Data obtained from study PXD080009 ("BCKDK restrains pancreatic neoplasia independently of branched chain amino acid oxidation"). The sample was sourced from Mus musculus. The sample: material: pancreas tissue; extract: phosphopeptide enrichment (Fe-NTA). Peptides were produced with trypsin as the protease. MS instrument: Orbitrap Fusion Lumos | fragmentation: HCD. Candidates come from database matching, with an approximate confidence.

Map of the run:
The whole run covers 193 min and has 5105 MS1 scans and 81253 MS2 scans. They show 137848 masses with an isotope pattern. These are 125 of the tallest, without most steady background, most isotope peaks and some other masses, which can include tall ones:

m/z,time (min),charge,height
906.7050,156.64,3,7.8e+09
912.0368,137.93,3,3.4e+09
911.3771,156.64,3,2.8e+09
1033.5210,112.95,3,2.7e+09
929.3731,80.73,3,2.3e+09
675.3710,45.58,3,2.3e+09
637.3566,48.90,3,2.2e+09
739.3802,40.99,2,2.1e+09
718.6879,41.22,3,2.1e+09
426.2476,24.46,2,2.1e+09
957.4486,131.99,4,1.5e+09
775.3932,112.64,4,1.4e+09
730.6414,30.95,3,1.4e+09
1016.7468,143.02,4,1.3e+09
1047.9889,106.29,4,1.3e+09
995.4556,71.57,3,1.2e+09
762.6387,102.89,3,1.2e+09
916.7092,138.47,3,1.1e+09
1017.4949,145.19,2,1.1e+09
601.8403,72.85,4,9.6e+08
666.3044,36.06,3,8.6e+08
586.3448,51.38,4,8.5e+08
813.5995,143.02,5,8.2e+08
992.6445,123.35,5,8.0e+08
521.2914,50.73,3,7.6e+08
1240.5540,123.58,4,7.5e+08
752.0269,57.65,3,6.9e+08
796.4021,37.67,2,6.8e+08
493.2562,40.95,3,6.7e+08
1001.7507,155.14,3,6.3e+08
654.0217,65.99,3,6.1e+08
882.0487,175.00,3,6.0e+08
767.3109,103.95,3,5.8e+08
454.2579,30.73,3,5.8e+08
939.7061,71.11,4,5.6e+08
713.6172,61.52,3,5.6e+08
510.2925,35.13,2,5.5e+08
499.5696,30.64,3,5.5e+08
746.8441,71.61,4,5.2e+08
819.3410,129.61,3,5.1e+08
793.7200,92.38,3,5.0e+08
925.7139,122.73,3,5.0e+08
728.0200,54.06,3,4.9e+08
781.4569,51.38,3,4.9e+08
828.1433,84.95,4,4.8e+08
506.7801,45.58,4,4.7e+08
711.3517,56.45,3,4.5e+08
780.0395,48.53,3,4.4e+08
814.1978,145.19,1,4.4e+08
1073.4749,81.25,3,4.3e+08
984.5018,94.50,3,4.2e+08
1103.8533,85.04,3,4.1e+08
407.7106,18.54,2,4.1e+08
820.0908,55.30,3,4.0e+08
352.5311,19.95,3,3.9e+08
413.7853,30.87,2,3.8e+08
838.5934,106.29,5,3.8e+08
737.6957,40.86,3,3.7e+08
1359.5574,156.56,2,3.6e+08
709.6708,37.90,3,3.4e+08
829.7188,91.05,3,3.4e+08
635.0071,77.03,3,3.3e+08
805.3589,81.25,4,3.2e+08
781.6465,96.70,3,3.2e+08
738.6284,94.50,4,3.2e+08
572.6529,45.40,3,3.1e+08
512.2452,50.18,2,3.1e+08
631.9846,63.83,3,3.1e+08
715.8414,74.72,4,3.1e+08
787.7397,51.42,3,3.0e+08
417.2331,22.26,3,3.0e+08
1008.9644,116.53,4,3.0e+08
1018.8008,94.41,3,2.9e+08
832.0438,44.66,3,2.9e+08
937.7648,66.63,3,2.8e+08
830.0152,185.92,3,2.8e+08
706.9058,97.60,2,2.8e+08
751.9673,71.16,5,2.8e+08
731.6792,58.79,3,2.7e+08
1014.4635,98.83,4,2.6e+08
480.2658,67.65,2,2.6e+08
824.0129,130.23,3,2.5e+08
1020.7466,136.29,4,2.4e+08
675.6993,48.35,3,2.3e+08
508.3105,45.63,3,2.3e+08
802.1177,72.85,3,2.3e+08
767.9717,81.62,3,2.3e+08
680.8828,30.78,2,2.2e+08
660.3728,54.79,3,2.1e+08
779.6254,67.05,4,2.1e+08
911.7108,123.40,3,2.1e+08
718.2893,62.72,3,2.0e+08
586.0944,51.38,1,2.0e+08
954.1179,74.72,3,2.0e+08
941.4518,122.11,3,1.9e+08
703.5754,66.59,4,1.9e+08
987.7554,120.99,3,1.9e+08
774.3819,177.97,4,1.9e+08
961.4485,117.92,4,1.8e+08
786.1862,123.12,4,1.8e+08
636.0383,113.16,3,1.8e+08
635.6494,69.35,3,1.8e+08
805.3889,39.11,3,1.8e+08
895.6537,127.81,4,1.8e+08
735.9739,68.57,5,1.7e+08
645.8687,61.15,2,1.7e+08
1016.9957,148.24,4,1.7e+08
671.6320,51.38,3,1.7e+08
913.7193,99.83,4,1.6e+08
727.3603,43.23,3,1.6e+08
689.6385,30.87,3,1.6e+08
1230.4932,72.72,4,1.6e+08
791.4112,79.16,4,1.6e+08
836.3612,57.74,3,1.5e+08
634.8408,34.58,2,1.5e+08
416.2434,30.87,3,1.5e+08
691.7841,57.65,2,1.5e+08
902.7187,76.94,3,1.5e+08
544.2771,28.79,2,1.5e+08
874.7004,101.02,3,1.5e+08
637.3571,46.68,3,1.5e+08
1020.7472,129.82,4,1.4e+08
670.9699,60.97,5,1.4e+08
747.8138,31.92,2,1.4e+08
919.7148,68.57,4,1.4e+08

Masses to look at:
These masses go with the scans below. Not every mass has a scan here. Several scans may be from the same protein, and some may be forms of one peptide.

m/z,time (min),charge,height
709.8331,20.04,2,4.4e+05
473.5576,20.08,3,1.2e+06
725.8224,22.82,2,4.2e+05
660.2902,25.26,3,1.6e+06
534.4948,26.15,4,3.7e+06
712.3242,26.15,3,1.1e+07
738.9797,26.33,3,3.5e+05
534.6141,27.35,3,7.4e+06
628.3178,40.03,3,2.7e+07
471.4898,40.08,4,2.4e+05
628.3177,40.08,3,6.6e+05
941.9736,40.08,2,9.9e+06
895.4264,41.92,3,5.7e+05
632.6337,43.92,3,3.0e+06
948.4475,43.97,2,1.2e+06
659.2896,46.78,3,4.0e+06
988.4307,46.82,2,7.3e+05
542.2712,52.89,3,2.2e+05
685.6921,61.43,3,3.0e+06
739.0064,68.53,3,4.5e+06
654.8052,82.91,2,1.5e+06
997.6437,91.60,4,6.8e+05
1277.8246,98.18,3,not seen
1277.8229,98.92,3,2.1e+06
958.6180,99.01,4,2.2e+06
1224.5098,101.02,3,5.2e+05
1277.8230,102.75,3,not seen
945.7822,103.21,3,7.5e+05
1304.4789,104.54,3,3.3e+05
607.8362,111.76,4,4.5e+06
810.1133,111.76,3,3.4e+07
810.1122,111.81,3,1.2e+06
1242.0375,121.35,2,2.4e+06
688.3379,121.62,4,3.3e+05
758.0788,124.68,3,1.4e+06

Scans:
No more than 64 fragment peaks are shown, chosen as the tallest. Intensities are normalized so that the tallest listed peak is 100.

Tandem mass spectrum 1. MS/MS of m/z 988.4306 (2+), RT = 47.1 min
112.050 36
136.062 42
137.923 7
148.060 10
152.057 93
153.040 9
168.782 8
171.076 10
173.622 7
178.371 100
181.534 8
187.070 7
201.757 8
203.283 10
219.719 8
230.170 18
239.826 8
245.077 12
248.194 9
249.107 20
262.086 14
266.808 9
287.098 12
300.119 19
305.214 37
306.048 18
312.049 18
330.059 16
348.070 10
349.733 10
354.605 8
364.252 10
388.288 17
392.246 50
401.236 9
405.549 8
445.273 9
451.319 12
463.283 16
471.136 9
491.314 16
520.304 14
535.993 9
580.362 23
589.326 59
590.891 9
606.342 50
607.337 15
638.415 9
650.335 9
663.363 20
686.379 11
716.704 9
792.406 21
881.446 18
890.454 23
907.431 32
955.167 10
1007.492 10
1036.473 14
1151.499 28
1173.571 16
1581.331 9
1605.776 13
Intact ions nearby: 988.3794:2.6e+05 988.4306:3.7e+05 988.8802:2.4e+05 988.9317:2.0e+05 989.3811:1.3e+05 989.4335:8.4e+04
Peak annotations:
m/z 305.21: intact tag
m/z 364.25: a1
m/z 392.25: b1
m/z 445.27: b2-H2O
m/z 451.32: y1
m/z 463.28: b2
m/z 520.30: b3
m/z 580.36: y2
m/z 589.33: b4-H2O
m/z 607.34: b4
m/z 686.38: b5-H2O
m/z 1007.49: y6-H3PO4
Match: [+304.2071]-SAGSPS[+79.9663]S[+79.9663]DQDEK[+304.2071] (0.85); or [+304.2071]-SAGS[+79.9663]PSS[+79.9663]DQDEK[+304.2071] (0.10)
The doubt is over which residue is modified.
Protein: Protein PRRC2C (Prrc2c, Q3TLH4)

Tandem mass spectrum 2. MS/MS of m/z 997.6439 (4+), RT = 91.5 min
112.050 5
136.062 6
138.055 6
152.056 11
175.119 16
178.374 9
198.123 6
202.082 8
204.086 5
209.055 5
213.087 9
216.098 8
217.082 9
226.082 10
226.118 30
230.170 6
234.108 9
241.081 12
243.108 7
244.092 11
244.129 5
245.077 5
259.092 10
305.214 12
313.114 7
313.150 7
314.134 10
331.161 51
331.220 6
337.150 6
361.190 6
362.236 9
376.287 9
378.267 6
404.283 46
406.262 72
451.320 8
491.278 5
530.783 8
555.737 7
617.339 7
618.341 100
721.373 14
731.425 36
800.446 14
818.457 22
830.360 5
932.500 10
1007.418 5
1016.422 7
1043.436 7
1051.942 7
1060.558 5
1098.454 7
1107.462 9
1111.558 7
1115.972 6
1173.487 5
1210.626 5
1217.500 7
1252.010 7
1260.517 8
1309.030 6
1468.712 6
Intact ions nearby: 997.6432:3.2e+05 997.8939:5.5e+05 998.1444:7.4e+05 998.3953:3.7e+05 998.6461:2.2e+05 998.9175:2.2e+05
Peak annotations:
m/z 175.12: y1
m/z 305.21: intact tag
m/z 331.22: y2
m/z 361.19: y5^2
m/z 378.27: a1
m/z 406.26: b1
m/z 618.34: b3
m/z 721.37: y5
m/z 731.43: b4
m/z 800.45: b5-H2O
m/z 818.46: b5
m/z 932.50: b6
m/z 1060.56: b7
Match: [+304.2071]-TPDLSNQNS[+79.9663]S[+79.9663]DQANEEWETAS[+79.9663]ESSDFNERR (0.05); or [+304.2071]-TPDLSNQNS[+79.9663]SDQANEEWETAS[+79.9663]ES[+79.9663]SDFNERR (0.05); or [+304.2071]-TPDLSNQNS[+79.9663]S[+79.9663]DQANEEWET[+79.9663]ASESSDFNERR (0.05); or [+304.2071]-TPDLSNQNSS[+79.9663]DQANEEWETAS[+79.9663]ES[+79.9663]SDFNERR (0.05)
The doubt is over which residue is modified.
Protein: Protein PRRC2C (Prrc2c, Q3TLH4), if the peptide is right

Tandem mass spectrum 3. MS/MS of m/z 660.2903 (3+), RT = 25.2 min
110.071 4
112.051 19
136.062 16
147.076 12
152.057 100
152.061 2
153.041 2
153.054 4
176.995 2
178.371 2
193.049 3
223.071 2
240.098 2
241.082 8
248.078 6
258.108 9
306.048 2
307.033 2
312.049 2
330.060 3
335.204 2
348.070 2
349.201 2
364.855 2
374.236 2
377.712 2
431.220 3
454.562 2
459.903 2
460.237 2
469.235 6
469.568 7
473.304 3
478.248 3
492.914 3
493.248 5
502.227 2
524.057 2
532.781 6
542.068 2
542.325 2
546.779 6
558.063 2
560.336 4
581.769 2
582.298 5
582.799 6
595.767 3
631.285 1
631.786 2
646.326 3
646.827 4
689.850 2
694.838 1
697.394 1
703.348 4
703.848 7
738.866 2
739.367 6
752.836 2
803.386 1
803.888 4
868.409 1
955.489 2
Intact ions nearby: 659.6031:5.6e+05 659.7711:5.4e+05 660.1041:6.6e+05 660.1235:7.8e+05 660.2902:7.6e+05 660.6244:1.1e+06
Peak annotations:
m/z 110.07: H immonium
m/z 147.08: y1
m/z 258.11: y2-H2O
m/z 349.20: b4-H3PO4^2
m/z 377.71: b5-H3PO4^2
m/z 473.30: b2-H3PO4
m/z 478.25: b7-H3PO4^2
m/z 546.78: b8-H3PO4^2
m/z 560.34: b3-H3PO4
m/z 582.30: b9-H3PO4^2
m/z 582.80: b9-H3PO4^2+i
m/z 595.77: b8^2
m/z 631.29: b9^2
m/z 631.79: b9^2+i
m/z 646.33: b10-H3PO4^2
m/z 646.83: b10-H3PO4^2+i
m/z 697.39: b4-H3PO4
m/z 703.35: b11-H3PO4^2
m/z 703.85: b11-H3PO4^2+i
m/z 738.87: b12-H3PO4^2
m/z 803.39: b13-H3PO4^2
m/z 955.49: b7-H3PO4
Match: [+304.2071]-S[+79.9663]VSHGSNHAQNAEEQ (0.85); or [+304.2071]-SVS[+79.9663]HGSNHAQNAEEQ (0.10)
The doubt is over which residue is modified.
Protein: Protein PRRC2C (Prrc2c, Q3TLH4)

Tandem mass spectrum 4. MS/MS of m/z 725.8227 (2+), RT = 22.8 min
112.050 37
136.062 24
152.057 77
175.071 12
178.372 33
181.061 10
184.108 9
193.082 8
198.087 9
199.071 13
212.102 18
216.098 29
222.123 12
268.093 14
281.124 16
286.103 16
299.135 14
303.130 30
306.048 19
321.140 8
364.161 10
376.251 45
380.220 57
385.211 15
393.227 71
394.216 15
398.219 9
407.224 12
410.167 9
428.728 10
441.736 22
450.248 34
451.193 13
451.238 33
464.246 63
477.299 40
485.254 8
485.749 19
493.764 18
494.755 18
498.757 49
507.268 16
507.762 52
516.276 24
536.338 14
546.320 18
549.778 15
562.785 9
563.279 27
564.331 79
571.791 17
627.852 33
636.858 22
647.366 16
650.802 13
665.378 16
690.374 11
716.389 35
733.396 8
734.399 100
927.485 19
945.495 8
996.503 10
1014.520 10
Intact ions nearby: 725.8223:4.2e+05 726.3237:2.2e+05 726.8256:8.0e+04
Peak annotations:
m/z 175.07: y2-H2O
m/z 193.08: y2
m/z 281.12: internal-PNS-H2O
m/z 299.14: internal-PNS
m/z 303.13: y3-H2O
m/z 321.14: y3
m/z 376.25: b1
m/z 477.30: b2
m/z 536.34: a3
m/z 546.32: b3-H2O
m/z 564.33: b3
m/z 647.37: b4-H2O
m/z 665.38: b4
m/z 734.40: b5-H3PO4
m/z 945.50: b7-H3PO4
Match: [+304.2071]-ATSTS[+79.9663]PNSQSS (0.90); or [+304.2071]-ATSTSPNS[+79.9663]QSS (0.05)
The doubt is over which residue is modified.
Protein: Protein PRRC2C (Prrc2c, Q3TLH4)

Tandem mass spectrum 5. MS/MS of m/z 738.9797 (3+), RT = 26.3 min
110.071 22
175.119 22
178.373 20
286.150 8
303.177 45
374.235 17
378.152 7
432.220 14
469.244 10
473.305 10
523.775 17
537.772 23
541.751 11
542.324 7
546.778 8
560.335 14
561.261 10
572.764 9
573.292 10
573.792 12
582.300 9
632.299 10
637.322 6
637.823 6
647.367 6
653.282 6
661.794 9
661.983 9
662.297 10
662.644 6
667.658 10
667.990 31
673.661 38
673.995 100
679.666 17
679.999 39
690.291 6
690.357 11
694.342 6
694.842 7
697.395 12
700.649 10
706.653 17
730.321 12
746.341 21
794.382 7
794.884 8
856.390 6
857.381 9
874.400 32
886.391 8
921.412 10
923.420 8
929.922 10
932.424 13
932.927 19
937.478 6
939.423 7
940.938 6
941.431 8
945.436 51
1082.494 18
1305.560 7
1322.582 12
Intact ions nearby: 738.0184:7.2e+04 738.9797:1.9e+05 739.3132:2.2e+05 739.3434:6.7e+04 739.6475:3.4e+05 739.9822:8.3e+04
Peak annotations:
m/z 110.07: H immonium
m/z 175.12: y1
m/z 286.15: y2-NH3
m/z 303.18: y2
m/z 432.22: y3
m/z 473.31: b2-H3PO4
m/z 541.75: y9^2
m/z 560.34: b3-H3PO4
m/z 561.26: y4
m/z 632.30: y5
m/z 661.79: y12-H3PO4^2
m/z 662.30: y12-H3PO4^2+i
m/z 697.40: b4-H3PO4
m/z 730.32: y13-H3PO4^2
m/z 746.34: y6
m/z 856.39: y7-H2O
m/z 874.40: y7
m/z 921.41: b6-H3PO4
m/z 945.44: y8
m/z 1082.49: y9
m/z 1322.58: y12-H3PO4
Match: [+304.2071]-S[+79.9663]VSHGS[+79.9663]NHAQNAEEQR (0.55); or [+304.2071]-SVS[+79.9663]HGS[+79.9663]NHAQNAEEQR (0.45)
The doubt is over which residue is modified.
Protein: Protein PRRC2C (Prrc2c, Q3TLH4)

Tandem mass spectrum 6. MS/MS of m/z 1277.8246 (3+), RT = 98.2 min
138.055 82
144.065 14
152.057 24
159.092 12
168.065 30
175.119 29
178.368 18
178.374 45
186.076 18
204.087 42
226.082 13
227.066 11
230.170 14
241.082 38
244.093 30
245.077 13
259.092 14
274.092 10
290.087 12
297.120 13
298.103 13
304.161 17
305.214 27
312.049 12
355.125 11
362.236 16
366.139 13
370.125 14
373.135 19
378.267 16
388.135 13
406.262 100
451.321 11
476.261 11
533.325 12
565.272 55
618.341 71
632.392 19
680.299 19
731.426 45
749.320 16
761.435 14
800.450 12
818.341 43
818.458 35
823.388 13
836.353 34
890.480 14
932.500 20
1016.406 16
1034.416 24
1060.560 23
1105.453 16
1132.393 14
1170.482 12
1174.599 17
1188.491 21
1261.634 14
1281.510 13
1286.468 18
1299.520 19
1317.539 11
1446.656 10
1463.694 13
Peak annotations:
m/z 159.09: W immonium
m/z 175.12: y1
m/z 304.16: y2
m/z 305.21: intact tag
m/z 355.13: internal-NEE-H2O
m/z 373.14: internal-NEE
m/z 378.27: a1
m/z 406.26: b1
m/z 565.27: y4
m/z 618.34: b3
m/z 680.30: y5
m/z 731.43: b4
m/z 749.32: y6-H3PO4
m/z 800.45: b5-H2O
m/z 818.46: b5
m/z 836.35: y7-H3PO4
m/z 932.50: b6
m/z 1060.56: b7
m/z 1132.39: y9-H3PO4
m/z 1174.60: b8
m/z 1261.63: b9
m/z 1446.66: b11-NH3
m/z 1463.69: b11
Match: [+304.2071]-TPDLSNQNSSDQANEEWET[+79.9663]AS[+79.9663]ESS[+79.9663]DFNER (0.85); or [+304.2071]-TPDLSNQNSSDQANEEWET[+79.9663]AS[+79.9663]ES[+79.9663]SDFNER (0.05)
The doubt is over which residue is modified.
Protein: Protein PRRC2C (Prrc2c, Q3TLH4)

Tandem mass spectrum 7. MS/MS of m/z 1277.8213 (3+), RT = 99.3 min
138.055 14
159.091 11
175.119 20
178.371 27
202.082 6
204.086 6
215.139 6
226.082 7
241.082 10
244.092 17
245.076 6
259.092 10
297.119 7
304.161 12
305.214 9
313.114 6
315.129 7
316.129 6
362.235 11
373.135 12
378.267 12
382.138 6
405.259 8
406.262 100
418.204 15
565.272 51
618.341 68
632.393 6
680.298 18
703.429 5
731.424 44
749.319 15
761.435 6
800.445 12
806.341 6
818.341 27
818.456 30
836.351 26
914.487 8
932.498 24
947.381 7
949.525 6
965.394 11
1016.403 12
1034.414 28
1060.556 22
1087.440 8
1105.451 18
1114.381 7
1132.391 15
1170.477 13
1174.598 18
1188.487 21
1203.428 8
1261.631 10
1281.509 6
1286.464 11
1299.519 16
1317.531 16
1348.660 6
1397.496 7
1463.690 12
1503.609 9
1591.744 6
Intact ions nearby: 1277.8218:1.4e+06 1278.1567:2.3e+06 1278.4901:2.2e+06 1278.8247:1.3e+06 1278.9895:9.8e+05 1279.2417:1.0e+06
Same precursor as scan 6. Shared peaks include that scan's b7, b8, b9, b11, y1, y2, y4 and y5.
Peak annotations:
m/z 159.09: W immonium
m/z 175.12: y1
m/z 202.08: internal-SN
m/z 241.08: internal-EE-H2O
m/z 244.09: internal-DQ
m/z 259.09: internal-EE
m/z 304.16: y2
m/z 305.21: intact tag
m/z 315.13: internal-DQA
m/z 316.13: internal-EW
m/z 373.14: internal-NEE
m/z 378.27: a1
m/z 406.26: b1
m/z 418.20: y3
m/z 565.27: y4
m/z 618.34: b3
m/z 680.30: y5
m/z 703.43: a4
m/z 731.42: b4
m/z 749.32: y6-H3PO4
m/z 800.45: b5-H2O
m/z 818.46: b5
m/z 836.35: y7-H3PO4
m/z 914.49: b6-H2O
m/z 932.50: b6
m/z 965.39: y8-H3PO4
m/z 1060.56: b7
m/z 1132.39: y9-H3PO4
m/z 1174.60: b8
m/z 1203.43: y10-H3PO4
m/z 1261.63: b9
m/z 1348.66: b10
m/z 1463.69: b11
m/z 1591.74: b12
Match: [+304.2071]-TPDLSNQNSSDQANEEWET[+79.9663]AS[+79.9663]ESS[+79.9663]DFNER (0.85)
Protein: Protein PRRC2C (Prrc2c, Q3TLH4)

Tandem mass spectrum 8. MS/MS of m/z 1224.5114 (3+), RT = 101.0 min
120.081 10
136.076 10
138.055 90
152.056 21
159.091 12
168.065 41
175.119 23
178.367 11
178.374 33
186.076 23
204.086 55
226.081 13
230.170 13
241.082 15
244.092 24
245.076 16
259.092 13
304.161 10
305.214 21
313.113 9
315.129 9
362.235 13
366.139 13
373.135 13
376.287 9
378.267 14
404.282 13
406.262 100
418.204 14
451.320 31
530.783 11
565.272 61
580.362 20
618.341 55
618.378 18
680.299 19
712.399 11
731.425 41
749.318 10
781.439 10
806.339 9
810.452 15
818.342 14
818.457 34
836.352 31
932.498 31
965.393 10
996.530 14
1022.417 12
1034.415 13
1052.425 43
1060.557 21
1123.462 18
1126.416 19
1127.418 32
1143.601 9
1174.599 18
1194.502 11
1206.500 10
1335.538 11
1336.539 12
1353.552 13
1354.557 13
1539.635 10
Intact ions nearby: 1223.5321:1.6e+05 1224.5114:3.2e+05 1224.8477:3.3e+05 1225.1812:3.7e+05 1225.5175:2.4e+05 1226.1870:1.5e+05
Compared with scan 7, the neutral mass is about 159.93 Da lighter. Shared peaks include that scan's b6, b7, b8, y1, y2, y3, y4 and y5.
Peak annotations:
m/z 120.08: F immonium
m/z 159.09: W immonium
m/z 175.12: y1
m/z 241.08: internal-EE-H2O
m/z 244.09: internal-DQ
m/z 259.09: internal-EE
m/z 304.16: y2
m/z 305.21: intact tag
m/z 315.13: internal-DQA
m/z 373.14: internal-NEE
m/z 378.27: a1
m/z 406.26: b1
m/z 418.20: y3
m/z 565.27: y4
m/z 618.34: b3
m/z 680.30: y5
m/z 731.43: b4
m/z 749.32: y6-H3PO4
m/z 818.46: b5
m/z 836.35: y7-H3PO4
m/z 932.50: b6
m/z 965.39: y8-H3PO4
m/z 1052.43: y9-H3PO4
m/z 1060.56: b7
m/z 1123.46: y10-H3PO4
m/z 1174.60: b8
m/z 1353.55: y12-H3PO4
m/z 1354.56: y12-H3PO4+i
m/z 1539.64: y13-H3PO4
Match: [+304.2071]-TPDLSNQNSSDQANEEWETASESS[+79.9663]DFNER (0.90); or [+304.2071]-TPDLSNQNSSDQANEEWETASES[+79.9663]SDFNER (0.05)
The doubt is over which residue is modified.
Protein: Protein PRRC2C (Prrc2c, Q3TLH4)

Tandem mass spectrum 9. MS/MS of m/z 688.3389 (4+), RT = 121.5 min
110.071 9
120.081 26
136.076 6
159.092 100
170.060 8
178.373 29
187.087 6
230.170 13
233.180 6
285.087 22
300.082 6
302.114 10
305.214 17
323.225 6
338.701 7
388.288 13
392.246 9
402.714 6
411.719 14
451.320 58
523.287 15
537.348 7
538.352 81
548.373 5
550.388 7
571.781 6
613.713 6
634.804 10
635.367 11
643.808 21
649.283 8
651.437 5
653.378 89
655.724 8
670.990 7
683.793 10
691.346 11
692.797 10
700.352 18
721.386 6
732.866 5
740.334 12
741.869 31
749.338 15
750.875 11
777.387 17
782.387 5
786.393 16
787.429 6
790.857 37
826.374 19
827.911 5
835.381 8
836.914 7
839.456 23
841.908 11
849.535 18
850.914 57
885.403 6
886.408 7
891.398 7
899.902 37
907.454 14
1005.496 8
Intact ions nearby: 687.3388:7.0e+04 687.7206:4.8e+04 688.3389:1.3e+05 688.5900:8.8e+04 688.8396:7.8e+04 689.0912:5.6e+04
Peak annotations:
m/z 110.07: H immonium
m/z 159.09: W immonium
m/z 302.11: internal-WD
m/z 305.21: intact tag
m/z 392.25: b1
m/z 411.72: y4-NH3^2
m/z 451.32: y1
m/z 523.29: b2
m/z 538.35: y2
m/z 571.78: b8-H3PO4^2
m/z 635.37: y3-H2O
m/z 643.81: b10-H3PO4^2
m/z 649.28: b9^2
m/z 653.38: y3
m/z 683.79: b10-H2O^2
m/z 692.80: b10^2
m/z 700.35: b11-H3PO4^2
m/z 721.39: b4
m/z 740.33: b11-H2O^2
m/z 749.34: b11^2
m/z 750.88: b12-H3PO4^2
m/z 786.39: b13-H3PO4^2
m/z 790.86: b12-H2O^2
m/z 826.37: b13-H2O^2
m/z 835.38: b13^2
m/z 839.46: y4
m/z 850.91: b14-H3PO4^2
m/z 899.90: b14^2
m/z 907.45: b15-H3PO4^2
m/z 1005.50: b7-H3PO4
Match: [+304.2071]-SMPTS[+79.9663]QSHGSLTAELWDSK[+304.2071] (0.65); or [+304.2071]-SMPTSQS[+79.9663]HGSLTAELWDSK[+304.2071] (0.30)
The doubt is over which residue is modified.
Protein: Protein PRRC2C (Prrc2c, Q3TLH4)

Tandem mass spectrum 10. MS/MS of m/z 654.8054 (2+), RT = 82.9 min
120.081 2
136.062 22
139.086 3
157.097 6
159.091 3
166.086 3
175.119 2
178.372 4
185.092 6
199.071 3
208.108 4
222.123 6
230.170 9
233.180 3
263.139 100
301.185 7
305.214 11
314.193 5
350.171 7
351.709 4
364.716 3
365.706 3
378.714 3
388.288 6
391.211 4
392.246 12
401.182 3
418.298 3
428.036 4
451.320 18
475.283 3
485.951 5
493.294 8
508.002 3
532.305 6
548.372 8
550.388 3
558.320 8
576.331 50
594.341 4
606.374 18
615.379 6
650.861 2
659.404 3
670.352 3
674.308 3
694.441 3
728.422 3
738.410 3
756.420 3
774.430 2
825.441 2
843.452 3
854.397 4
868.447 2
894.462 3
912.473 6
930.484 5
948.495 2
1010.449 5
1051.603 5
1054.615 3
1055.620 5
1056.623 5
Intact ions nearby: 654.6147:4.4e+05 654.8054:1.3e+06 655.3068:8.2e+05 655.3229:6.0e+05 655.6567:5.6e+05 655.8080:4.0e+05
Peak annotations:
m/z 120.08: F immonium
m/z 157.10: internal-SP-CO
m/z 166.09: y1
m/z 185.09: internal-SP
m/z 263.14: y2
m/z 305.21: intact tag
m/z 350.17: y3
m/z 392.25: b1
m/z 475.28: b2-H2O
m/z 493.29: b2
m/z 576.33: b3-H3PO4
m/z 674.31: b3
m/z 774.43: b5-H3PO4
m/z 854.40: b5-H2O
m/z 948.50: b7-H3PO4
Match: [+304.2071]-STT[+79.9663]PTSSPF (0.80); or [+304.2071]-STTPT[+79.9663]SSPF (0.05)
The doubt is over which residue is modified.
Protein: Protein PRRC2C (Prrc2c, Q3TLH4)

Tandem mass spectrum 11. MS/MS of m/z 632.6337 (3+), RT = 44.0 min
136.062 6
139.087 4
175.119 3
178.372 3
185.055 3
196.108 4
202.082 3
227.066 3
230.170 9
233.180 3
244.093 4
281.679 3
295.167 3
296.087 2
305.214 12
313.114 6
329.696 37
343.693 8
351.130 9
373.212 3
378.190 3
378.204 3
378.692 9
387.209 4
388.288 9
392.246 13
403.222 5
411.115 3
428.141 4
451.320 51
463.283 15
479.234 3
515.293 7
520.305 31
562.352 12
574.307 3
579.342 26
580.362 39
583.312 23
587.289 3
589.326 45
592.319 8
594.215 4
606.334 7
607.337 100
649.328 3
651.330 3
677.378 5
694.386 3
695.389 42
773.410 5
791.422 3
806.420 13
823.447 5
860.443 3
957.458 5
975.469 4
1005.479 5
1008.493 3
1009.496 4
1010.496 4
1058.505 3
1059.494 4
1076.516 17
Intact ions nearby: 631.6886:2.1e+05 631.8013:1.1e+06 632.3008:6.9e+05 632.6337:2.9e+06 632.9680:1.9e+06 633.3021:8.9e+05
Relative to scan 1, this peptide measures about 79.97 Da lighter. The peaks in common include scan 1's b1, b2, b3, y1 and y2.
Peak annotations:
m/z 244.09: internal-DQ
m/z 281.68: y2-H2O^2
m/z 305.21: intact tag
m/z 392.25: b1
m/z 403.22: y4-H2O^2
m/z 451.32: y1
m/z 463.28: b2
m/z 520.31: b3
m/z 562.35: y2-H2O
m/z 580.36: y2
m/z 589.33: b4-H3PO4
m/z 677.38: y3-H2O
m/z 695.39: y3
m/z 773.41: b6-H3PO4
m/z 806.42: y4-NH3
m/z 823.45: y4
m/z 860.44: b7-H3PO4
m/z 975.47: b8-H3PO4
Match: [+304.2071]-SAGS[+79.9663]PSSDQDEK[+304.2071] (0.55); or [+304.2071]-SAGSPS[+79.9663]SDQDEK[+304.2071] (0.25); or [+304.2071]-SAGSPSS[+79.9663]DQDEK[+304.2071] (0.20)
The doubt is over which residue is modified.
Protein: Protein PRRC2C (Prrc2c, Q3TLH4)

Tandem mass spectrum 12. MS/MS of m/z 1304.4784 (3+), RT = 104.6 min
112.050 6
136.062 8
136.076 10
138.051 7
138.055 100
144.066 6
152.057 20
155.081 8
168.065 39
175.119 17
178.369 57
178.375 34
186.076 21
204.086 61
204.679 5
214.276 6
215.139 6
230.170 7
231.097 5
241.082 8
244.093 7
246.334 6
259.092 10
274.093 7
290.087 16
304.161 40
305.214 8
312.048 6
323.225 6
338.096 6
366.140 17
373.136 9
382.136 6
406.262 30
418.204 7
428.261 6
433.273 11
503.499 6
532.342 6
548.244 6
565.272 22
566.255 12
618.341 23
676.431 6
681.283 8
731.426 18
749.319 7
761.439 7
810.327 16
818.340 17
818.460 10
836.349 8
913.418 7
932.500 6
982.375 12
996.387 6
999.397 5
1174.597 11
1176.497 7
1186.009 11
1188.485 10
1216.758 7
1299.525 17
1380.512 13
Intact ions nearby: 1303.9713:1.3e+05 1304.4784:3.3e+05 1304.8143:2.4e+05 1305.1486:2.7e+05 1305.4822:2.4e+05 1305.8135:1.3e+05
Peak annotations:
m/z 175.12: y1
m/z 304.16: y2
m/z 305.21: intact tag
m/z 373.14: internal-NEE
m/z 406.26: b1
m/z 418.20: y3
m/z 548.24: y4-NH3
m/z 565.27: y4
m/z 618.34: b3
m/z 731.43: b4
m/z 749.32: y6-H3PO4
m/z 818.46: b5
m/z 836.35: y7-H3PO4
m/z 932.50: b6
m/z 1174.60: b8
Match: [+304.2071]-TPDLSNQNS[+79.9663]S[+79.9663]DQANEEWETAS[+79.9663]ESS[+79.9663]DFNER (0.25); or [+304.2071]-TPDLSNQNS[+79.9663]S[+79.9663]DQANEEWET[+79.9663]ASESS[+79.9663]DFNER (0.25)
The doubt is over which residue is modified.
Protein: Protein PRRC2C (Prrc2c, Q3TLH4), if the peptide is right

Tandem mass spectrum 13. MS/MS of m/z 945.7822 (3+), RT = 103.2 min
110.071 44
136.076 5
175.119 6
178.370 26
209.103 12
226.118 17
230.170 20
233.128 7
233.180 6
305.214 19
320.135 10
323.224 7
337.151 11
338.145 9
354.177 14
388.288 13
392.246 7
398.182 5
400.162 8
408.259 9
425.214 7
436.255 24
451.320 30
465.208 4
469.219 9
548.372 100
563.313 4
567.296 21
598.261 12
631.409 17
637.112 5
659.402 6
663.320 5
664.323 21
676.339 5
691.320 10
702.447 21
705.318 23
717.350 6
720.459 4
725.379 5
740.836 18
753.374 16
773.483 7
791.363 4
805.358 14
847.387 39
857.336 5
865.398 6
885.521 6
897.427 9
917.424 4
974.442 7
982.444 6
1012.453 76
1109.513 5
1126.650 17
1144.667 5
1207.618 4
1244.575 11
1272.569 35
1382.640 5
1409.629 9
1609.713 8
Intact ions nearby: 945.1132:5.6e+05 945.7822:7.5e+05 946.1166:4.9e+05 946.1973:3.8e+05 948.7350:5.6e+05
Peak annotations:
m/z 110.07: H immonium
m/z 136.08: Y immonium
m/z 209.10: internal-HA
m/z 226.12: internal-PQ
m/z 305.21: intact tag
m/z 320.14: internal-HAE-H2O
m/z 338.15: internal-HAE
m/z 354.18: internal-PQQ
m/z 398.18: internal-PYH
m/z 408.26: a1
m/z 425.21: internal-PQQA
m/z 436.26: b1
m/z 451.32: y1
m/z 469.22: internal-PYHA
m/z 548.37: y2
m/z 567.30: b2
m/z 598.26: internal-PYHAE
m/z 631.41: y3-H3PO4
m/z 702.45: y4-H3PO4
m/z 705.32: b9^2
m/z 725.38: a3
m/z 740.84: b10^2
m/z 753.37: b3
m/z 773.48: y5-H3PO4
m/z 805.36: b11^2
m/z 897.43: b5
m/z 1012.45: b6
m/z 1109.51: b7
m/z 1126.65: y8-H3PO4
m/z 1244.58: a8
m/z 1272.57: b8
m/z 1409.63: b9
m/z 1609.71: b11
Match: [+304.2071]-MMWGSDPYHAEPQQAAT[+79.9663]PK[+304.2071] via the M+2 peak (0.99)
Protein: Protein PRRC2C (Prrc2c, Q3TLH4)

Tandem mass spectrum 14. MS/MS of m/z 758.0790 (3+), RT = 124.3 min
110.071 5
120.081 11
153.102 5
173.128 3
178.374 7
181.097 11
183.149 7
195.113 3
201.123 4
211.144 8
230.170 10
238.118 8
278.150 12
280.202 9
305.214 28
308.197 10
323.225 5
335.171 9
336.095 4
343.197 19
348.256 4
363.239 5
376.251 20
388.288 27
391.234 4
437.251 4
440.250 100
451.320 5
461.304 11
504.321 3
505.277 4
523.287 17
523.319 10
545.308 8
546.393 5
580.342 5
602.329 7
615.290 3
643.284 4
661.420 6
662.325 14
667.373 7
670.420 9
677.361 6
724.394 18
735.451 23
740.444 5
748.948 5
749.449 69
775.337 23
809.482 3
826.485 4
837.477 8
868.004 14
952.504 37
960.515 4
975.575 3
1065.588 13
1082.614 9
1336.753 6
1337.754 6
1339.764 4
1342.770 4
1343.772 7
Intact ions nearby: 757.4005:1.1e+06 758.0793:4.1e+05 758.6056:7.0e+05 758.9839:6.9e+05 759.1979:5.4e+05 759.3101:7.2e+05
Peak annotations:
m/z 120.08: F immonium
m/z 183.15: internal-PI-CO
m/z 195.11: internal-PP
m/z 211.14: internal-PI
m/z 305.21: intact tag
m/z 308.20: internal-PPI
m/z 336.10: internal-PGT[+79.9663]
m/z 343.20: y4
m/z 348.26: a1
m/z 376.25: b1
m/z 440.25: y5
m/z 523.29: y6-H3PO4
m/z 523.32: b2
m/z 546.39: internal-IK[+304.2071]
m/z 580.34: b3
m/z 643.28: internal-PGT[+79.9663]PPI
m/z 661.42: internal-DIK[+304.2071]
m/z 667.37: b4
m/z 677.36: y8-H3PO4
m/z 724.39: b5
m/z 740.44: b9-H2O^2
m/z 749.45: b9^2
m/z 775.34: y8
m/z 809.48: a6
m/z 826.49: b11^2
m/z 837.48: b6
m/z 868.00: b12-H3PO4^2
m/z 952.50: b7
m/z 1065.59: b8
Match: [+304.2071]-AFGSGIDIK[+304.2071]PGT[+79.9663]PPIGG (0.99)
Protein: Protein PRRC2C (Prrc2c, Q3TLH4)

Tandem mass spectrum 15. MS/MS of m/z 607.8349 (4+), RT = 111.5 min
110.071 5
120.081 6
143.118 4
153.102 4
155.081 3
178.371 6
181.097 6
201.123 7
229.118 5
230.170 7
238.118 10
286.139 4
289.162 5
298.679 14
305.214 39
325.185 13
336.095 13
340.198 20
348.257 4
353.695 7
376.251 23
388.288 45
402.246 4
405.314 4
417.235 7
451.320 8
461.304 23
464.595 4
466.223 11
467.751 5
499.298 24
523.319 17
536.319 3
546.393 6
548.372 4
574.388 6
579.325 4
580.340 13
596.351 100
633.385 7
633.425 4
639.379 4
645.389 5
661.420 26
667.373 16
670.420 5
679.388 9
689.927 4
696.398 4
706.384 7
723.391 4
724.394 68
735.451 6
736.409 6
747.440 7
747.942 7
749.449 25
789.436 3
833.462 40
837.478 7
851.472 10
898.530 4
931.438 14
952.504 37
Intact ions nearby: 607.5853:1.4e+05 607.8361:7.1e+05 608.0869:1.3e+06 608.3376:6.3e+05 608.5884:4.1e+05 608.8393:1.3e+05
Compared with scan 14, the neutral mass is about 156.10 Da heavier. Recurring here: that scan's b1, b2, b3, b4, b5, b6, b7 and b9^2. Shifted by that mass: that scan's y4 to 499.30 (y5 here), y5 to 596.35 (y6 here), y8 to 931.44 (y9 here).
Peak annotations:
m/z 120.08: F immonium
m/z 155.08: internal-PG
m/z 201.12: internal-ID-CO
m/z 229.12: internal-ID
m/z 286.14: internal-GID
m/z 289.16: y3
m/z 298.68: y6^2
m/z 305.21: intact tag
m/z 325.19: internal-PIGG
m/z 336.10: internal-PGT[+79.9663]
m/z 340.20: y7-H3PO4^2
m/z 348.26: a1
m/z 376.25: b1
m/z 402.25: y4
m/z 417.24: y9-H3PO4^2
m/z 466.22: y9^2
m/z 499.30: y5
m/z 523.32: b2
m/z 546.39: internal-IK[+304.2071]
m/z 579.33: y6-NH3
m/z 580.34: b3
m/z 596.35: y6
m/z 633.39: y10-H3PO4^2
m/z 639.38: a4
m/z 661.42: internal-DIK[+304.2071]
m/z 667.37: b4
m/z 679.39: y7-H3PO4
m/z 689.93: y11-H3PO4^2
m/z 696.40: a5
m/z 706.38: b5-H2O
m/z 724.39: b5
m/z 736.41: y8-H3PO4
m/z 747.44: y12-H3PO4^2
m/z 747.94: y12-H3PO4^2+i
m/z 749.45: b9^2
m/z 833.46: y9-H3PO4
m/z 837.48: b6
m/z 931.44: y9
m/z 952.50: b7
Match: [+304.2071]-AFGSGIDIK[+304.2071]PGT[+79.9663]PPIGGR (0.99)
Protein: Protein PRRC2C (Prrc2c, Q3TLH4)

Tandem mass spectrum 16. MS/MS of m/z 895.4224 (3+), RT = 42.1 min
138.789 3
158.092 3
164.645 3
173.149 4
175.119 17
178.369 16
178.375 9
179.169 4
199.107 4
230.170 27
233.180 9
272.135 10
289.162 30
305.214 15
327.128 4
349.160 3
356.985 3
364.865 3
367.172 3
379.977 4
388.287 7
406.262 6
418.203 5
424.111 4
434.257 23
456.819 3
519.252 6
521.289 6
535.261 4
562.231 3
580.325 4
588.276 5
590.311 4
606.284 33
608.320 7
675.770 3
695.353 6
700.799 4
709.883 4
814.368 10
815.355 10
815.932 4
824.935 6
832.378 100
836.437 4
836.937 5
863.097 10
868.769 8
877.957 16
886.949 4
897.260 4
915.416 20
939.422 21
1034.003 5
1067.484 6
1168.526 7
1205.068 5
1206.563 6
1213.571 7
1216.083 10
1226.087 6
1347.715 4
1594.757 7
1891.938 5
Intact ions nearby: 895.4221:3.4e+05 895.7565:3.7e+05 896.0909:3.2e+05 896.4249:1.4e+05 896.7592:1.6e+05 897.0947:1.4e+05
Peak annotations:
m/z 158.09: y1-NH3
m/z 175.12: y1
m/z 272.14: y2-NH3
m/z 289.16: y2
m/z 305.21: intact tag
m/z 406.26: a1
m/z 418.20: y3
m/z 434.26: b1
m/z 519.25: y4
m/z 521.29: b2
m/z 580.33: a3
m/z 588.28: y5-H2O
m/z 590.31: b3-H2O
m/z 606.28: y5
m/z 608.32: b3
m/z 695.35: b4
m/z 709.88: y10-H3PO4^2
m/z 814.37: y7-H2O
m/z 815.36: y7-NH3
m/z 832.38: y7
m/z 836.44: b10^2
m/z 836.94: b10^2+i
m/z 877.96: b11-H3PO4^2
m/z 915.42: y8-H3PO4
m/z 939.42: b6
m/z 1067.48: b7
m/z 1168.53: b8
m/z 1347.72: y9-H3PO4
m/z 1891.94: y14-H3PO4
Match: [+304.2071]-ESSSEDQTAK[+304.2071]T[+79.9663]PESTENR (0.99)
Protein: Protein PRRC2C (Prrc2c, Q3TLH4)

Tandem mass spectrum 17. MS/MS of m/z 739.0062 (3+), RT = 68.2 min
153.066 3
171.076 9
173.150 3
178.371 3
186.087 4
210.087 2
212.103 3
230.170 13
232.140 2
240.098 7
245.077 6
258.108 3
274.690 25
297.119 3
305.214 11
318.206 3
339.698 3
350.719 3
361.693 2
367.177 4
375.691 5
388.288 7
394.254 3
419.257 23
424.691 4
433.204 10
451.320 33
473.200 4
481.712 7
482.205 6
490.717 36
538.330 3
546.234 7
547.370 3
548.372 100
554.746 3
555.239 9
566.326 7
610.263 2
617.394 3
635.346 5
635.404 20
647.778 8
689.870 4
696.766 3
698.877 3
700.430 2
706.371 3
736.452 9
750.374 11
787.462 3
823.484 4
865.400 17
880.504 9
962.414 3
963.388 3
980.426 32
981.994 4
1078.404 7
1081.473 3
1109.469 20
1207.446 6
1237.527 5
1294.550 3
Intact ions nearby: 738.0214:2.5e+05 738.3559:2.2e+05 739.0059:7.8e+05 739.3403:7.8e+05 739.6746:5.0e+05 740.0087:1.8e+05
Peak annotations:
m/z 186.09: internal-QG
m/z 240.10: internal-EQ-H2O
m/z 245.08: internal-DE
m/z 258.11: internal-EQ
m/z 274.69: y2^2
m/z 305.21: intact tag
m/z 318.21: y3^2
m/z 419.26: b1
m/z 451.32: y1
m/z 538.33: a2
m/z 548.37: y2
m/z 566.33: b2
m/z 617.39: y3-H2O
m/z 635.35: b3-H3PO4
m/z 635.40: y3
m/z 736.45: y4
m/z 750.37: b4-H3PO4
m/z 823.48: y5
m/z 865.40: b5-H3PO4
m/z 880.50: y6
m/z 980.43: b6-H3PO4
m/z 1078.40: b6
m/z 1109.47: b7-H3PO4
m/z 1207.45: b7
m/z 1237.53: b8-H3PO4
m/z 1294.55: b9-H3PO4
Match: [+304.2071]-NFS[+79.9663]DDDEQGSTSPK[+304.2071] (0.99)
Protein: Protein PRRC2C (Prrc2c, Q3TLH4)

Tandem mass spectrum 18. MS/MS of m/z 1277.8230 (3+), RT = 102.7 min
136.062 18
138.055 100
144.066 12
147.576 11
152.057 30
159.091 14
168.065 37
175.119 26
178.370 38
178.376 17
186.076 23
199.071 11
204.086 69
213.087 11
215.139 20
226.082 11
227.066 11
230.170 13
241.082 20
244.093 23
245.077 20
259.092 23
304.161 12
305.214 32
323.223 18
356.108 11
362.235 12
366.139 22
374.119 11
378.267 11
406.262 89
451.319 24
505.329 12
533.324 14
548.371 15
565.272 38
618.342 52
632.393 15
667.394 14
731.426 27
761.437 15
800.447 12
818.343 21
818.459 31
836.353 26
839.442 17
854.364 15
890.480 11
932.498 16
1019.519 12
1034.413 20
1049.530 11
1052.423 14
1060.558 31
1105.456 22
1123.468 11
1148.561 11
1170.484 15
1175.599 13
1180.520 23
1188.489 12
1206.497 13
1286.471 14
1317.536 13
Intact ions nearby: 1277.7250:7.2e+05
Peak annotations:
m/z 159.09: W immonium
m/z 175.12: y1
m/z 304.16: y2
m/z 305.21: intact tag
m/z 378.27: a1
m/z 406.26: b1
m/z 565.27: y4
m/z 618.34: b3
m/z 731.43: b4
m/z 800.45: b5-H2O
m/z 818.46: b5
m/z 836.35: y7-H2O
m/z 854.36: y7
m/z 932.50: b6
m/z 1052.42: y9-H3PO4
m/z 1060.56: b7
m/z 1123.47: y10-H3PO4
Match: [+304.2071]-TPDLSNQNS[+79.9663]SDQANEEWET[+79.9663]AS[+79.9663]ESSDFNER (0.25); or [+304.2071]-TPDLSNQNS[+79.9663]S[+79.9663]DQANEEWETAS[+79.9663]ESSDFNER (0.20); or [+304.2071]-TPDLSNQNS[+79.9663]S[+79.9663]DQANEEWETASES[+79.9663]SDFNER (0.15); or [+304.2071]-TPDLSNQNSS[+79.9663]DQANEEWET[+79.9663]AS[+79.9663]ESSDFNER (0.15)
The doubt is over which residue is modified.
Protein: Protein PRRC2C (Prrc2c, Q3TLH4), if the peptide is right

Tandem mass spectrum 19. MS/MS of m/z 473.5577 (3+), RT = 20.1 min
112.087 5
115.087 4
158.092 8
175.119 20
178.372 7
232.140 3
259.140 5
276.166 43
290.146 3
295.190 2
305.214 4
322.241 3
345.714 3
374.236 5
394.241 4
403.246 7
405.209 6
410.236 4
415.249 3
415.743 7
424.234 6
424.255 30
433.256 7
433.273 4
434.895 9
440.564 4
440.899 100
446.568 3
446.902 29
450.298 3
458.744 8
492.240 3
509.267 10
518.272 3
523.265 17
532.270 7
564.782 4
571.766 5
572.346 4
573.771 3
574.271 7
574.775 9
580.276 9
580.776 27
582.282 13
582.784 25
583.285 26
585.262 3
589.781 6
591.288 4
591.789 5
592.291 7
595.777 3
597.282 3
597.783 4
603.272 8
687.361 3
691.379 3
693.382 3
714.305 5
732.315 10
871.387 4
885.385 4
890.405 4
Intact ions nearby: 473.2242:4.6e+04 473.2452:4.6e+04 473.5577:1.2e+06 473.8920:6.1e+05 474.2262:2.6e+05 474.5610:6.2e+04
Peak annotations:
m/z 112.09: R-NH3 immonium
m/z 158.09: y1-NH3
m/z 175.12: y1
m/z 259.14: y2-NH3
m/z 276.17: y2
m/z 295.19: b2^2
m/z 305.21: intact tag
m/z 405.21: y3
m/z 424.23: b4^2
m/z 433.27: b1
m/z 440.90: precursor-H3PO4^3
m/z 458.74: b5-H3PO4^2
m/z 523.27: b6-H3PO4^2
m/z 572.35: b2-NH3
m/z 603.27: y5-H3PO4
m/z 732.32: y6-H3PO4
Match: [+304.2071]-QREES[+79.9663]ETR (0.99)
Protein: Protein PRRC2C (Prrc2c, Q3TLH4)

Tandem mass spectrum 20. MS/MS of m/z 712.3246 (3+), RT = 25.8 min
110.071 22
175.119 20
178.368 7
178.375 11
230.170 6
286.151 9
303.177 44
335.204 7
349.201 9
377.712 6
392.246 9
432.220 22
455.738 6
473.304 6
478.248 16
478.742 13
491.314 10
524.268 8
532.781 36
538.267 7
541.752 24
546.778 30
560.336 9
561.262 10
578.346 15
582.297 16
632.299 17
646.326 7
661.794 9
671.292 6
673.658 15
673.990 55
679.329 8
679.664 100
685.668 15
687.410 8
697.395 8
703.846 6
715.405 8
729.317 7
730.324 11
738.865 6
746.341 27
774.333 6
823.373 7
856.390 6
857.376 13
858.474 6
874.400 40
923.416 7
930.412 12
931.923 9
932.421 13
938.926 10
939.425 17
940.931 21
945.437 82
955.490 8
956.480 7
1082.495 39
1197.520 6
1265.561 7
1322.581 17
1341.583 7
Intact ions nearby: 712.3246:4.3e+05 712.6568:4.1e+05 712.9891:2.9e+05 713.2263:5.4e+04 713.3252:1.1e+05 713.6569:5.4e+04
Peak annotations:
m/z 110.07: H immonium
m/z 175.12: y1
m/z 286.15: y2-NH3
m/z 303.18: y2
m/z 349.20: b4-H2O^2
m/z 377.71: b5-H2O^2
m/z 392.25: b1
m/z 432.22: y3
m/z 473.30: b2-H2O
m/z 478.25: b7-H3PO4^2
m/z 491.31: b2
m/z 541.75: y9^2
m/z 546.78: b8-H3PO4^2
m/z 560.34: b3-H2O
m/z 561.26: y4
m/z 578.35: b3
m/z 582.30: b9-H3PO4^2
m/z 632.30: y5
m/z 646.33: b10-H3PO4^2
m/z 661.79: y12-H3PO4^2
m/z 679.66: precursor-H3PO4^3
m/z 687.41: a4
m/z 697.40: b4-H2O
m/z 715.41: b4
m/z 729.32: y6-NH3
m/z 730.32: y13-H3PO4^2
m/z 738.87: b12-H3PO4^2
m/z 746.34: y6
m/z 823.37: y15-H3PO4^2
m/z 856.39: y7-H2O
m/z 857.38: y7-NH3
m/z 874.40: y7
m/z 939.43: b6
m/z 945.44: y8
m/z 955.49: b7-H3PO4
m/z 1082.50: y9
m/z 1265.56: y11-H3PO4
m/z 1322.58: y12-H3PO4
Match: [+304.2071]-SVSHGS[+79.9663]NHAQNAEEQR (0.99)
Protein: Protein PRRC2C (Prrc2c, Q3TLH4)

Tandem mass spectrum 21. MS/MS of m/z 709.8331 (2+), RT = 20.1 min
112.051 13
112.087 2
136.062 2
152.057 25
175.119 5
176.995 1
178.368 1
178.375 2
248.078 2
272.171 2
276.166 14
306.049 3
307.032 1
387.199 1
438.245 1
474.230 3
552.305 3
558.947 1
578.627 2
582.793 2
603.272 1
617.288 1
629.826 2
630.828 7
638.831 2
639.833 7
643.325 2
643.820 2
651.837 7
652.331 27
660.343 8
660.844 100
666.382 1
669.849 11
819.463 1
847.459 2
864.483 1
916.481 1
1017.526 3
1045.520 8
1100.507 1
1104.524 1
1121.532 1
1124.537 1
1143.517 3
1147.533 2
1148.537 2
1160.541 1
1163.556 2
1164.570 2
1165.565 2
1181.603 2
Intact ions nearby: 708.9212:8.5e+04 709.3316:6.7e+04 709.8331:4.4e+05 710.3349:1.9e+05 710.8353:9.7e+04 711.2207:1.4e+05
Peak annotations:
m/z 112.09: R-NH3 immonium
m/z 175.12: y1
m/z 276.17: y2
m/z 387.20: y3-H2O
m/z 474.23: y4-H3PO4
m/z 603.27: y5-H3PO4
m/z 660.84: precursor-H3PO4^2
m/z 819.46: a4
m/z 847.46: b4
m/z 916.48: b5-H3PO4
m/z 1045.52: b6-H3PO4
m/z 1143.52: b6
Match: [+304.2071]-QREES[+79.9663]ETR (0.99)
Protein: Protein PRRC2C (Prrc2c, Q3TLH4)

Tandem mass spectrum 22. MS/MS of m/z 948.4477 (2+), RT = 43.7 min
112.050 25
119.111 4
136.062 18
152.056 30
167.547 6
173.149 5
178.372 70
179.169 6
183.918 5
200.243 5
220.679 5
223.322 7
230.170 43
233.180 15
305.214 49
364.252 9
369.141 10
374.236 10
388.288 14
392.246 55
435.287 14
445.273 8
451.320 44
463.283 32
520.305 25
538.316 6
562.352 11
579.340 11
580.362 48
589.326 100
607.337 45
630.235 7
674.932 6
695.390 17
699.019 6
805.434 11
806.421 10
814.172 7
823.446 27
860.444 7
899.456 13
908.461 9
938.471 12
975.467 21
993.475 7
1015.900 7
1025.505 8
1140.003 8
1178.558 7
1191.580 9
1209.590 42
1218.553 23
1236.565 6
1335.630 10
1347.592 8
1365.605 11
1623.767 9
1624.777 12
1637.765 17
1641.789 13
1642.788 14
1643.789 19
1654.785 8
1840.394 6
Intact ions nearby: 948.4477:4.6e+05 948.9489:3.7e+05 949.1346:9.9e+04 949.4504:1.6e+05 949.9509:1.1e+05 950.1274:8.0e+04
Against scan 1, the neutral mass is about 79.97 Da lighter. Shared peaks include scan 1's b1, b2, b3, y1 and y2.
Peak annotations:
m/z 305.21: intact tag
m/z 364.25: a1
m/z 392.25: b1
m/z 435.29: a2
m/z 445.27: b2-H2O
m/z 451.32: y1
m/z 463.28: b2
m/z 520.31: b3
m/z 562.35: y2-H2O
m/z 580.36: y2
m/z 589.33: b4-H3PO4
m/z 630.24: internal-PSSDQD
m/z 695.39: y3
m/z 805.43: y4-H2O
m/z 806.42: y4-NH3
m/z 823.45: y4
m/z 860.44: b7-H3PO4
m/z 899.46: precursor-H3PO4^2
m/z 938.47: y5
m/z 975.47: b8-H3PO4
m/z 1025.51: y6
m/z 1191.58: y8-H2O
m/z 1209.59: y8
m/z 1218.55: b10-H3PO4
m/z 1335.63: y10-H3PO4
m/z 1347.59: b11-H3PO4
Match: [+304.2071]-SAGS[+79.9663]PSSDQDEK[+304.2071] (0.75); or [+304.2071]-SAGSPS[+79.9663]SDQDEK[+304.2071] (0.25)
The doubt is over which residue is modified.
Protein: Protein PRRC2C (Prrc2c, Q3TLH4)

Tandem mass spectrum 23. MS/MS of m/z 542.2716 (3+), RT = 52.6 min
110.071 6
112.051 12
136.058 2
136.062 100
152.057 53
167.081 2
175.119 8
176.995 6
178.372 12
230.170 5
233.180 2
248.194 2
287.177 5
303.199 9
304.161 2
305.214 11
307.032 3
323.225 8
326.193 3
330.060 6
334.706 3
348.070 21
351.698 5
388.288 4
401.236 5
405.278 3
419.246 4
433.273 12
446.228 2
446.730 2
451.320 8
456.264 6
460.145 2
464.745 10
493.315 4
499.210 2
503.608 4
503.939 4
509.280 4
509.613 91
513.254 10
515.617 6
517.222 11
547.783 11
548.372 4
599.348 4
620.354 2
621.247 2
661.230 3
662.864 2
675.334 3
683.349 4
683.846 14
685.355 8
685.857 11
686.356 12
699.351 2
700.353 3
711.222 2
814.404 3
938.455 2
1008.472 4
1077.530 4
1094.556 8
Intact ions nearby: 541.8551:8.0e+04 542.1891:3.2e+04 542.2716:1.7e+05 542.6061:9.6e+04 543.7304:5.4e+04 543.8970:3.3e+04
Peak annotations:
m/z 175.12: y1
m/z 287.18: y4^2
m/z 304.16: y2
m/z 305.21: intact tag
m/z 351.70: y5^2
m/z 405.28: a1
m/z 433.27: b1
m/z 464.75: y7^2
m/z 509.61: precursor-H3PO4^3
m/z 547.78: y9-H3PO4^2
m/z 599.35: b3-H3PO4
m/z 814.40: y6-NH3
m/z 1094.56: y9-H3PO4
Match: [+304.2071]-QPS[+79.9663]PEELRER (0.99)
Protein: Protein PRRC2C (Prrc2c, Q3TLH4)

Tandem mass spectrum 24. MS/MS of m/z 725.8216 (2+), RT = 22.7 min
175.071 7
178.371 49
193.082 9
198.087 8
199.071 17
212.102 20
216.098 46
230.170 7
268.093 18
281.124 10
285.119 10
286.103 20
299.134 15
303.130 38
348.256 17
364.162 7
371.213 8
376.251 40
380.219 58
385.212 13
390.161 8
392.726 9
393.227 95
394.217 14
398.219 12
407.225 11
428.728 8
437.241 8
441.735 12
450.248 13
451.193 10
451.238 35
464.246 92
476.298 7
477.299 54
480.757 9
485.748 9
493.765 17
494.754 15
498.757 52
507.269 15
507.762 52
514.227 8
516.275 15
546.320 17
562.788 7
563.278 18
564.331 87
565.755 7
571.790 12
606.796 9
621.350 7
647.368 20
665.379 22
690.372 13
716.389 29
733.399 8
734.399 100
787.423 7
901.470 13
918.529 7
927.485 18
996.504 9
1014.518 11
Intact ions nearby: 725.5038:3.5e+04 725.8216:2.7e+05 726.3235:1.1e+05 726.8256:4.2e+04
The same precursor as scan 4 and at about the same time. The peaks in common include scan 4's b1, b2, b3, b4 and y2.
Peak annotations:
m/z 175.07: y2-H2O
m/z 193.08: y2
m/z 281.12: internal-PNS-H2O
m/z 299.13: internal-PNS
m/z 303.13: y3-H2O
m/z 348.26: a1
m/z 376.25: b1
m/z 390.16: y4-H2O
m/z 477.30: b2
m/z 514.23: internal-PNSQS
m/z 546.32: b3-H2O
m/z 564.33: b3
m/z 647.37: b4-H2O
m/z 665.38: b4
m/z 734.40: b5-H3PO4
Match: [+304.2071]-ATSTS[+79.9663]PNSQSS (0.80); or [+304.2071]-ATSTSPNS[+79.9663]QSS (0.15)
The doubt is over which residue is modified.
Protein: Protein PRRC2C (Prrc2c, Q3TLH4)

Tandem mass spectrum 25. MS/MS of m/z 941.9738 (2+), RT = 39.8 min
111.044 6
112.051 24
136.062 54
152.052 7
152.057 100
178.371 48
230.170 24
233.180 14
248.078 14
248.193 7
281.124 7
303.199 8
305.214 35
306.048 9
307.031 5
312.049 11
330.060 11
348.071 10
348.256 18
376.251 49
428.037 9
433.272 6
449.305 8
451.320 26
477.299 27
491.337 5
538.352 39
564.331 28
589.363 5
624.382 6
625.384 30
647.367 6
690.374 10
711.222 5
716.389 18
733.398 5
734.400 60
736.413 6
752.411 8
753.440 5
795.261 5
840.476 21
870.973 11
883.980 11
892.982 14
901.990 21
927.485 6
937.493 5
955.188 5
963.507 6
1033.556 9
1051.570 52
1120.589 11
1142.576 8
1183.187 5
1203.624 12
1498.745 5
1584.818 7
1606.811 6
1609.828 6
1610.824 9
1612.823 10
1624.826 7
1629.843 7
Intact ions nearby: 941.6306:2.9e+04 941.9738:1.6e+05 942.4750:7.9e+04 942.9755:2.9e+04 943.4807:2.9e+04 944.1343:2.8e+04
Compared with scan 4, this peptide measures about 432.30 Da heavier. The peaks in common include that scan's b1, b2 and b3. Shifted by that mass: that scan's y2 to 625.38 (y3 here), y3 to 753.44 (y4 here).
Peak annotations:
m/z 305.21: intact tag
m/z 348.26: a1
m/z 376.25: b1
m/z 449.31: a2
m/z 451.32: y1
m/z 477.30: b2
m/z 538.35: y2
m/z 564.33: b3
m/z 625.38: y3
m/z 647.37: b4-H2O
m/z 734.40: b5-H3PO4
m/z 736.41: y4-NH3
m/z 753.44: y4
m/z 840.48: y5
m/z 892.98: precursor-H3PO4^2
m/z 937.49: y6-NH3
m/z 1033.56: y7-H2O
m/z 1051.57: y7
m/z 1120.59: y8-H3PO4
Match: [+304.2071]-ATSTS[+79.9663]PNSQSSK[+304.2071] (0.90); or [+304.2071]-ATST[+79.9663]SPNSQSSK[+304.2071] (0.05)
The doubt is over which residue is modified.
Protein: Protein PRRC2C (Prrc2c, Q3TLH4)

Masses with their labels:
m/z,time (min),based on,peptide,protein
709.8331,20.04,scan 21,[+304.2071]-QREES[+79.9663]ETR,Prrc2c
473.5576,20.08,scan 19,[+304.2071]-QREES[+79.9663]ETR,Prrc2c
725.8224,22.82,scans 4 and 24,[+304.2071]-ATSTS[+79.9663]PNSQSS (site uncertain),Prrc2c
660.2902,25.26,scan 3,[+304.2071]-S[+79.9663]VSHGSNHAQNAEEQ (site uncertain),Prrc2c
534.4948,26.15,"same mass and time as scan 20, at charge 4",[+304.2071]-SVSHGS[+79.9663]NHAQNAEEQR,Prrc2c
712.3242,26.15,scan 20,[+304.2071]-SVSHGS[+79.9663]NHAQNAEEQR,Prrc2c
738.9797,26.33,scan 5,[+304.2071]-S[+79.9663]VSHGS[+79.9663]NHAQNAEEQR (site uncertain),Prrc2c
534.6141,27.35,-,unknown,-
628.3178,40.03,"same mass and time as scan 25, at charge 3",[+304.2071]-ATSTS[+79.9663]PNSQSSK[+304.2071] (site uncertain),Prrc2c
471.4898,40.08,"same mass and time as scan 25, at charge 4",[+304.2071]-ATSTS[+79.9663]PNSQSSK[+304.2071] (site uncertain),Prrc2c
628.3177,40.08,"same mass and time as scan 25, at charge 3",[+304.2071]-ATSTS[+79.9663]PNSQSSK[+304.2071] (site uncertain),Prrc2c
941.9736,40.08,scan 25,[+304.2071]-ATSTS[+79.9663]PNSQSSK[+304.2071] (site uncertain),Prrc2c
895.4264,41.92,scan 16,[+304.2071]-ESSSEDQTAK[+304.2071]T[+79.9663]PESTENR,Prrc2c
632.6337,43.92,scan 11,[+304.2071]-SAGS[+79.9663]PSSDQDEK[+304.2071] (site uncertain),Prrc2c
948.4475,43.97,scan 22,[+304.2071]-SAGS[+79.9663]PSSDQDEK[+304.2071] (site uncertain),Prrc2c
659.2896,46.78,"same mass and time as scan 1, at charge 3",[+304.2071]-SAGSPS[+79.9663]S[+79.9663]DQDEK[+304.2071] (site uncertain),Prrc2c
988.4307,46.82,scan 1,[+304.2071]-SAGSPS[+79.9663]S[+79.9663]DQDEK[+304.2071] (site uncertain),Prrc2c
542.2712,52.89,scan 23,[+304.2071]-QPS[+79.9663]PEELRER,Prrc2c
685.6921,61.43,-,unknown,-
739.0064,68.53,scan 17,[+304.2071]-NFS[+79.9663]DDDEQGSTSPK[+304.2071],Prrc2c
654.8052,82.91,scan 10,[+304.2071]-STT[+79.9663]PTSSPF (site uncertain),Prrc2c
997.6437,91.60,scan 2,[+304.2071]-TPDLSNQNS[+79.9663]S[+79.9663]DQANEEWETAS[+79.9663]ESSDFNERR (only a guess),"Prrc2c, if the peptide is right"
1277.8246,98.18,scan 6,[+304.2071]-TPDLSNQNSSDQANEEWET[+79.9663]AS[+79.9663]ESS[+79.9663]DFNER (site uncertain),Prrc2c
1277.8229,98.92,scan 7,[+304.2071]-TPDLSNQNSSDQANEEWET[+79.9663]AS[+79.9663]ESS[+79.9663]DFNER,Prrc2c
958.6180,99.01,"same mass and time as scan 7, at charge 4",[+304.2071]-TPDLSNQNSSDQANEEWET[+79.9663]AS[+79.9663]ESS[+79.9663]DFNER,Prrc2c
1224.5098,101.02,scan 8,[+304.2071]-TPDLSNQNSSDQANEEWETASESS[+79.9663]DFNER (site uncertain),Prrc2c
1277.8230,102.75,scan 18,[+304.2071]-TPDLSNQNS[+79.9663]SDQANEEWET[+79.9663]AS[+79.9663]ESSDFNER (only a guess),"Prrc2c, if the peptide is right"
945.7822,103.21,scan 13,[+304.2071]-MMWGSDPYHAEPQQAAT[+79.9663]PK[+304.2071] via the M+2 peak,Prrc2c
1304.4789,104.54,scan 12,[+304.2071]-TPDLSNQNS[+79.9663]S[+79.9663]DQANEEWETAS[+79.9663]ESS[+79.9663]DFNER (only a guess),"Prrc2c, if the peptide is right"
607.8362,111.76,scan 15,[+304.2071]-AFGSGIDIK[+304.2071]PGT[+79.9663]PPIGGR,Prrc2c
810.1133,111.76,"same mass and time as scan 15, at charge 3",[+304.2071]-AFGSGIDIK[+304.2071]PGT[+79.9663]PPIGGR,Prrc2c
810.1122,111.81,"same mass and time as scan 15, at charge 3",[+304.2071]-AFGSGIDIK[+304.2071]PGT[+79.9663]PPIGGR,Prrc2c
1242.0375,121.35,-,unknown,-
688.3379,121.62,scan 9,[+304.2071]-SMPTS[+79.9663]QSHGSLTAELWDSK[+304.2071] (site uncertain),Prrc2c
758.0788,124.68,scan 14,[+304.2071]-AFGSGIDIK[+304.2071]PGT[+79.9663]PPIGG,Prrc2c

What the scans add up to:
- Scans 1, 3, 4, 5, 6, 7, 8, 9, 10, 11, 13, 14, 15, 16, 17, 19, 20, 21, 22, 23, 24 and 25: 15 peptides of Protein PRRC2C (Prrc2c, Q3TLH4). These scans cover residues 186-197, 334-365, 499-508, 781-799, 899-914, 1211-1218, 1452-1480, 1929-1947, 2614-2640 and 2642-2653 of its 2846 residues. Scans 2, 12 and 18 may belong here too.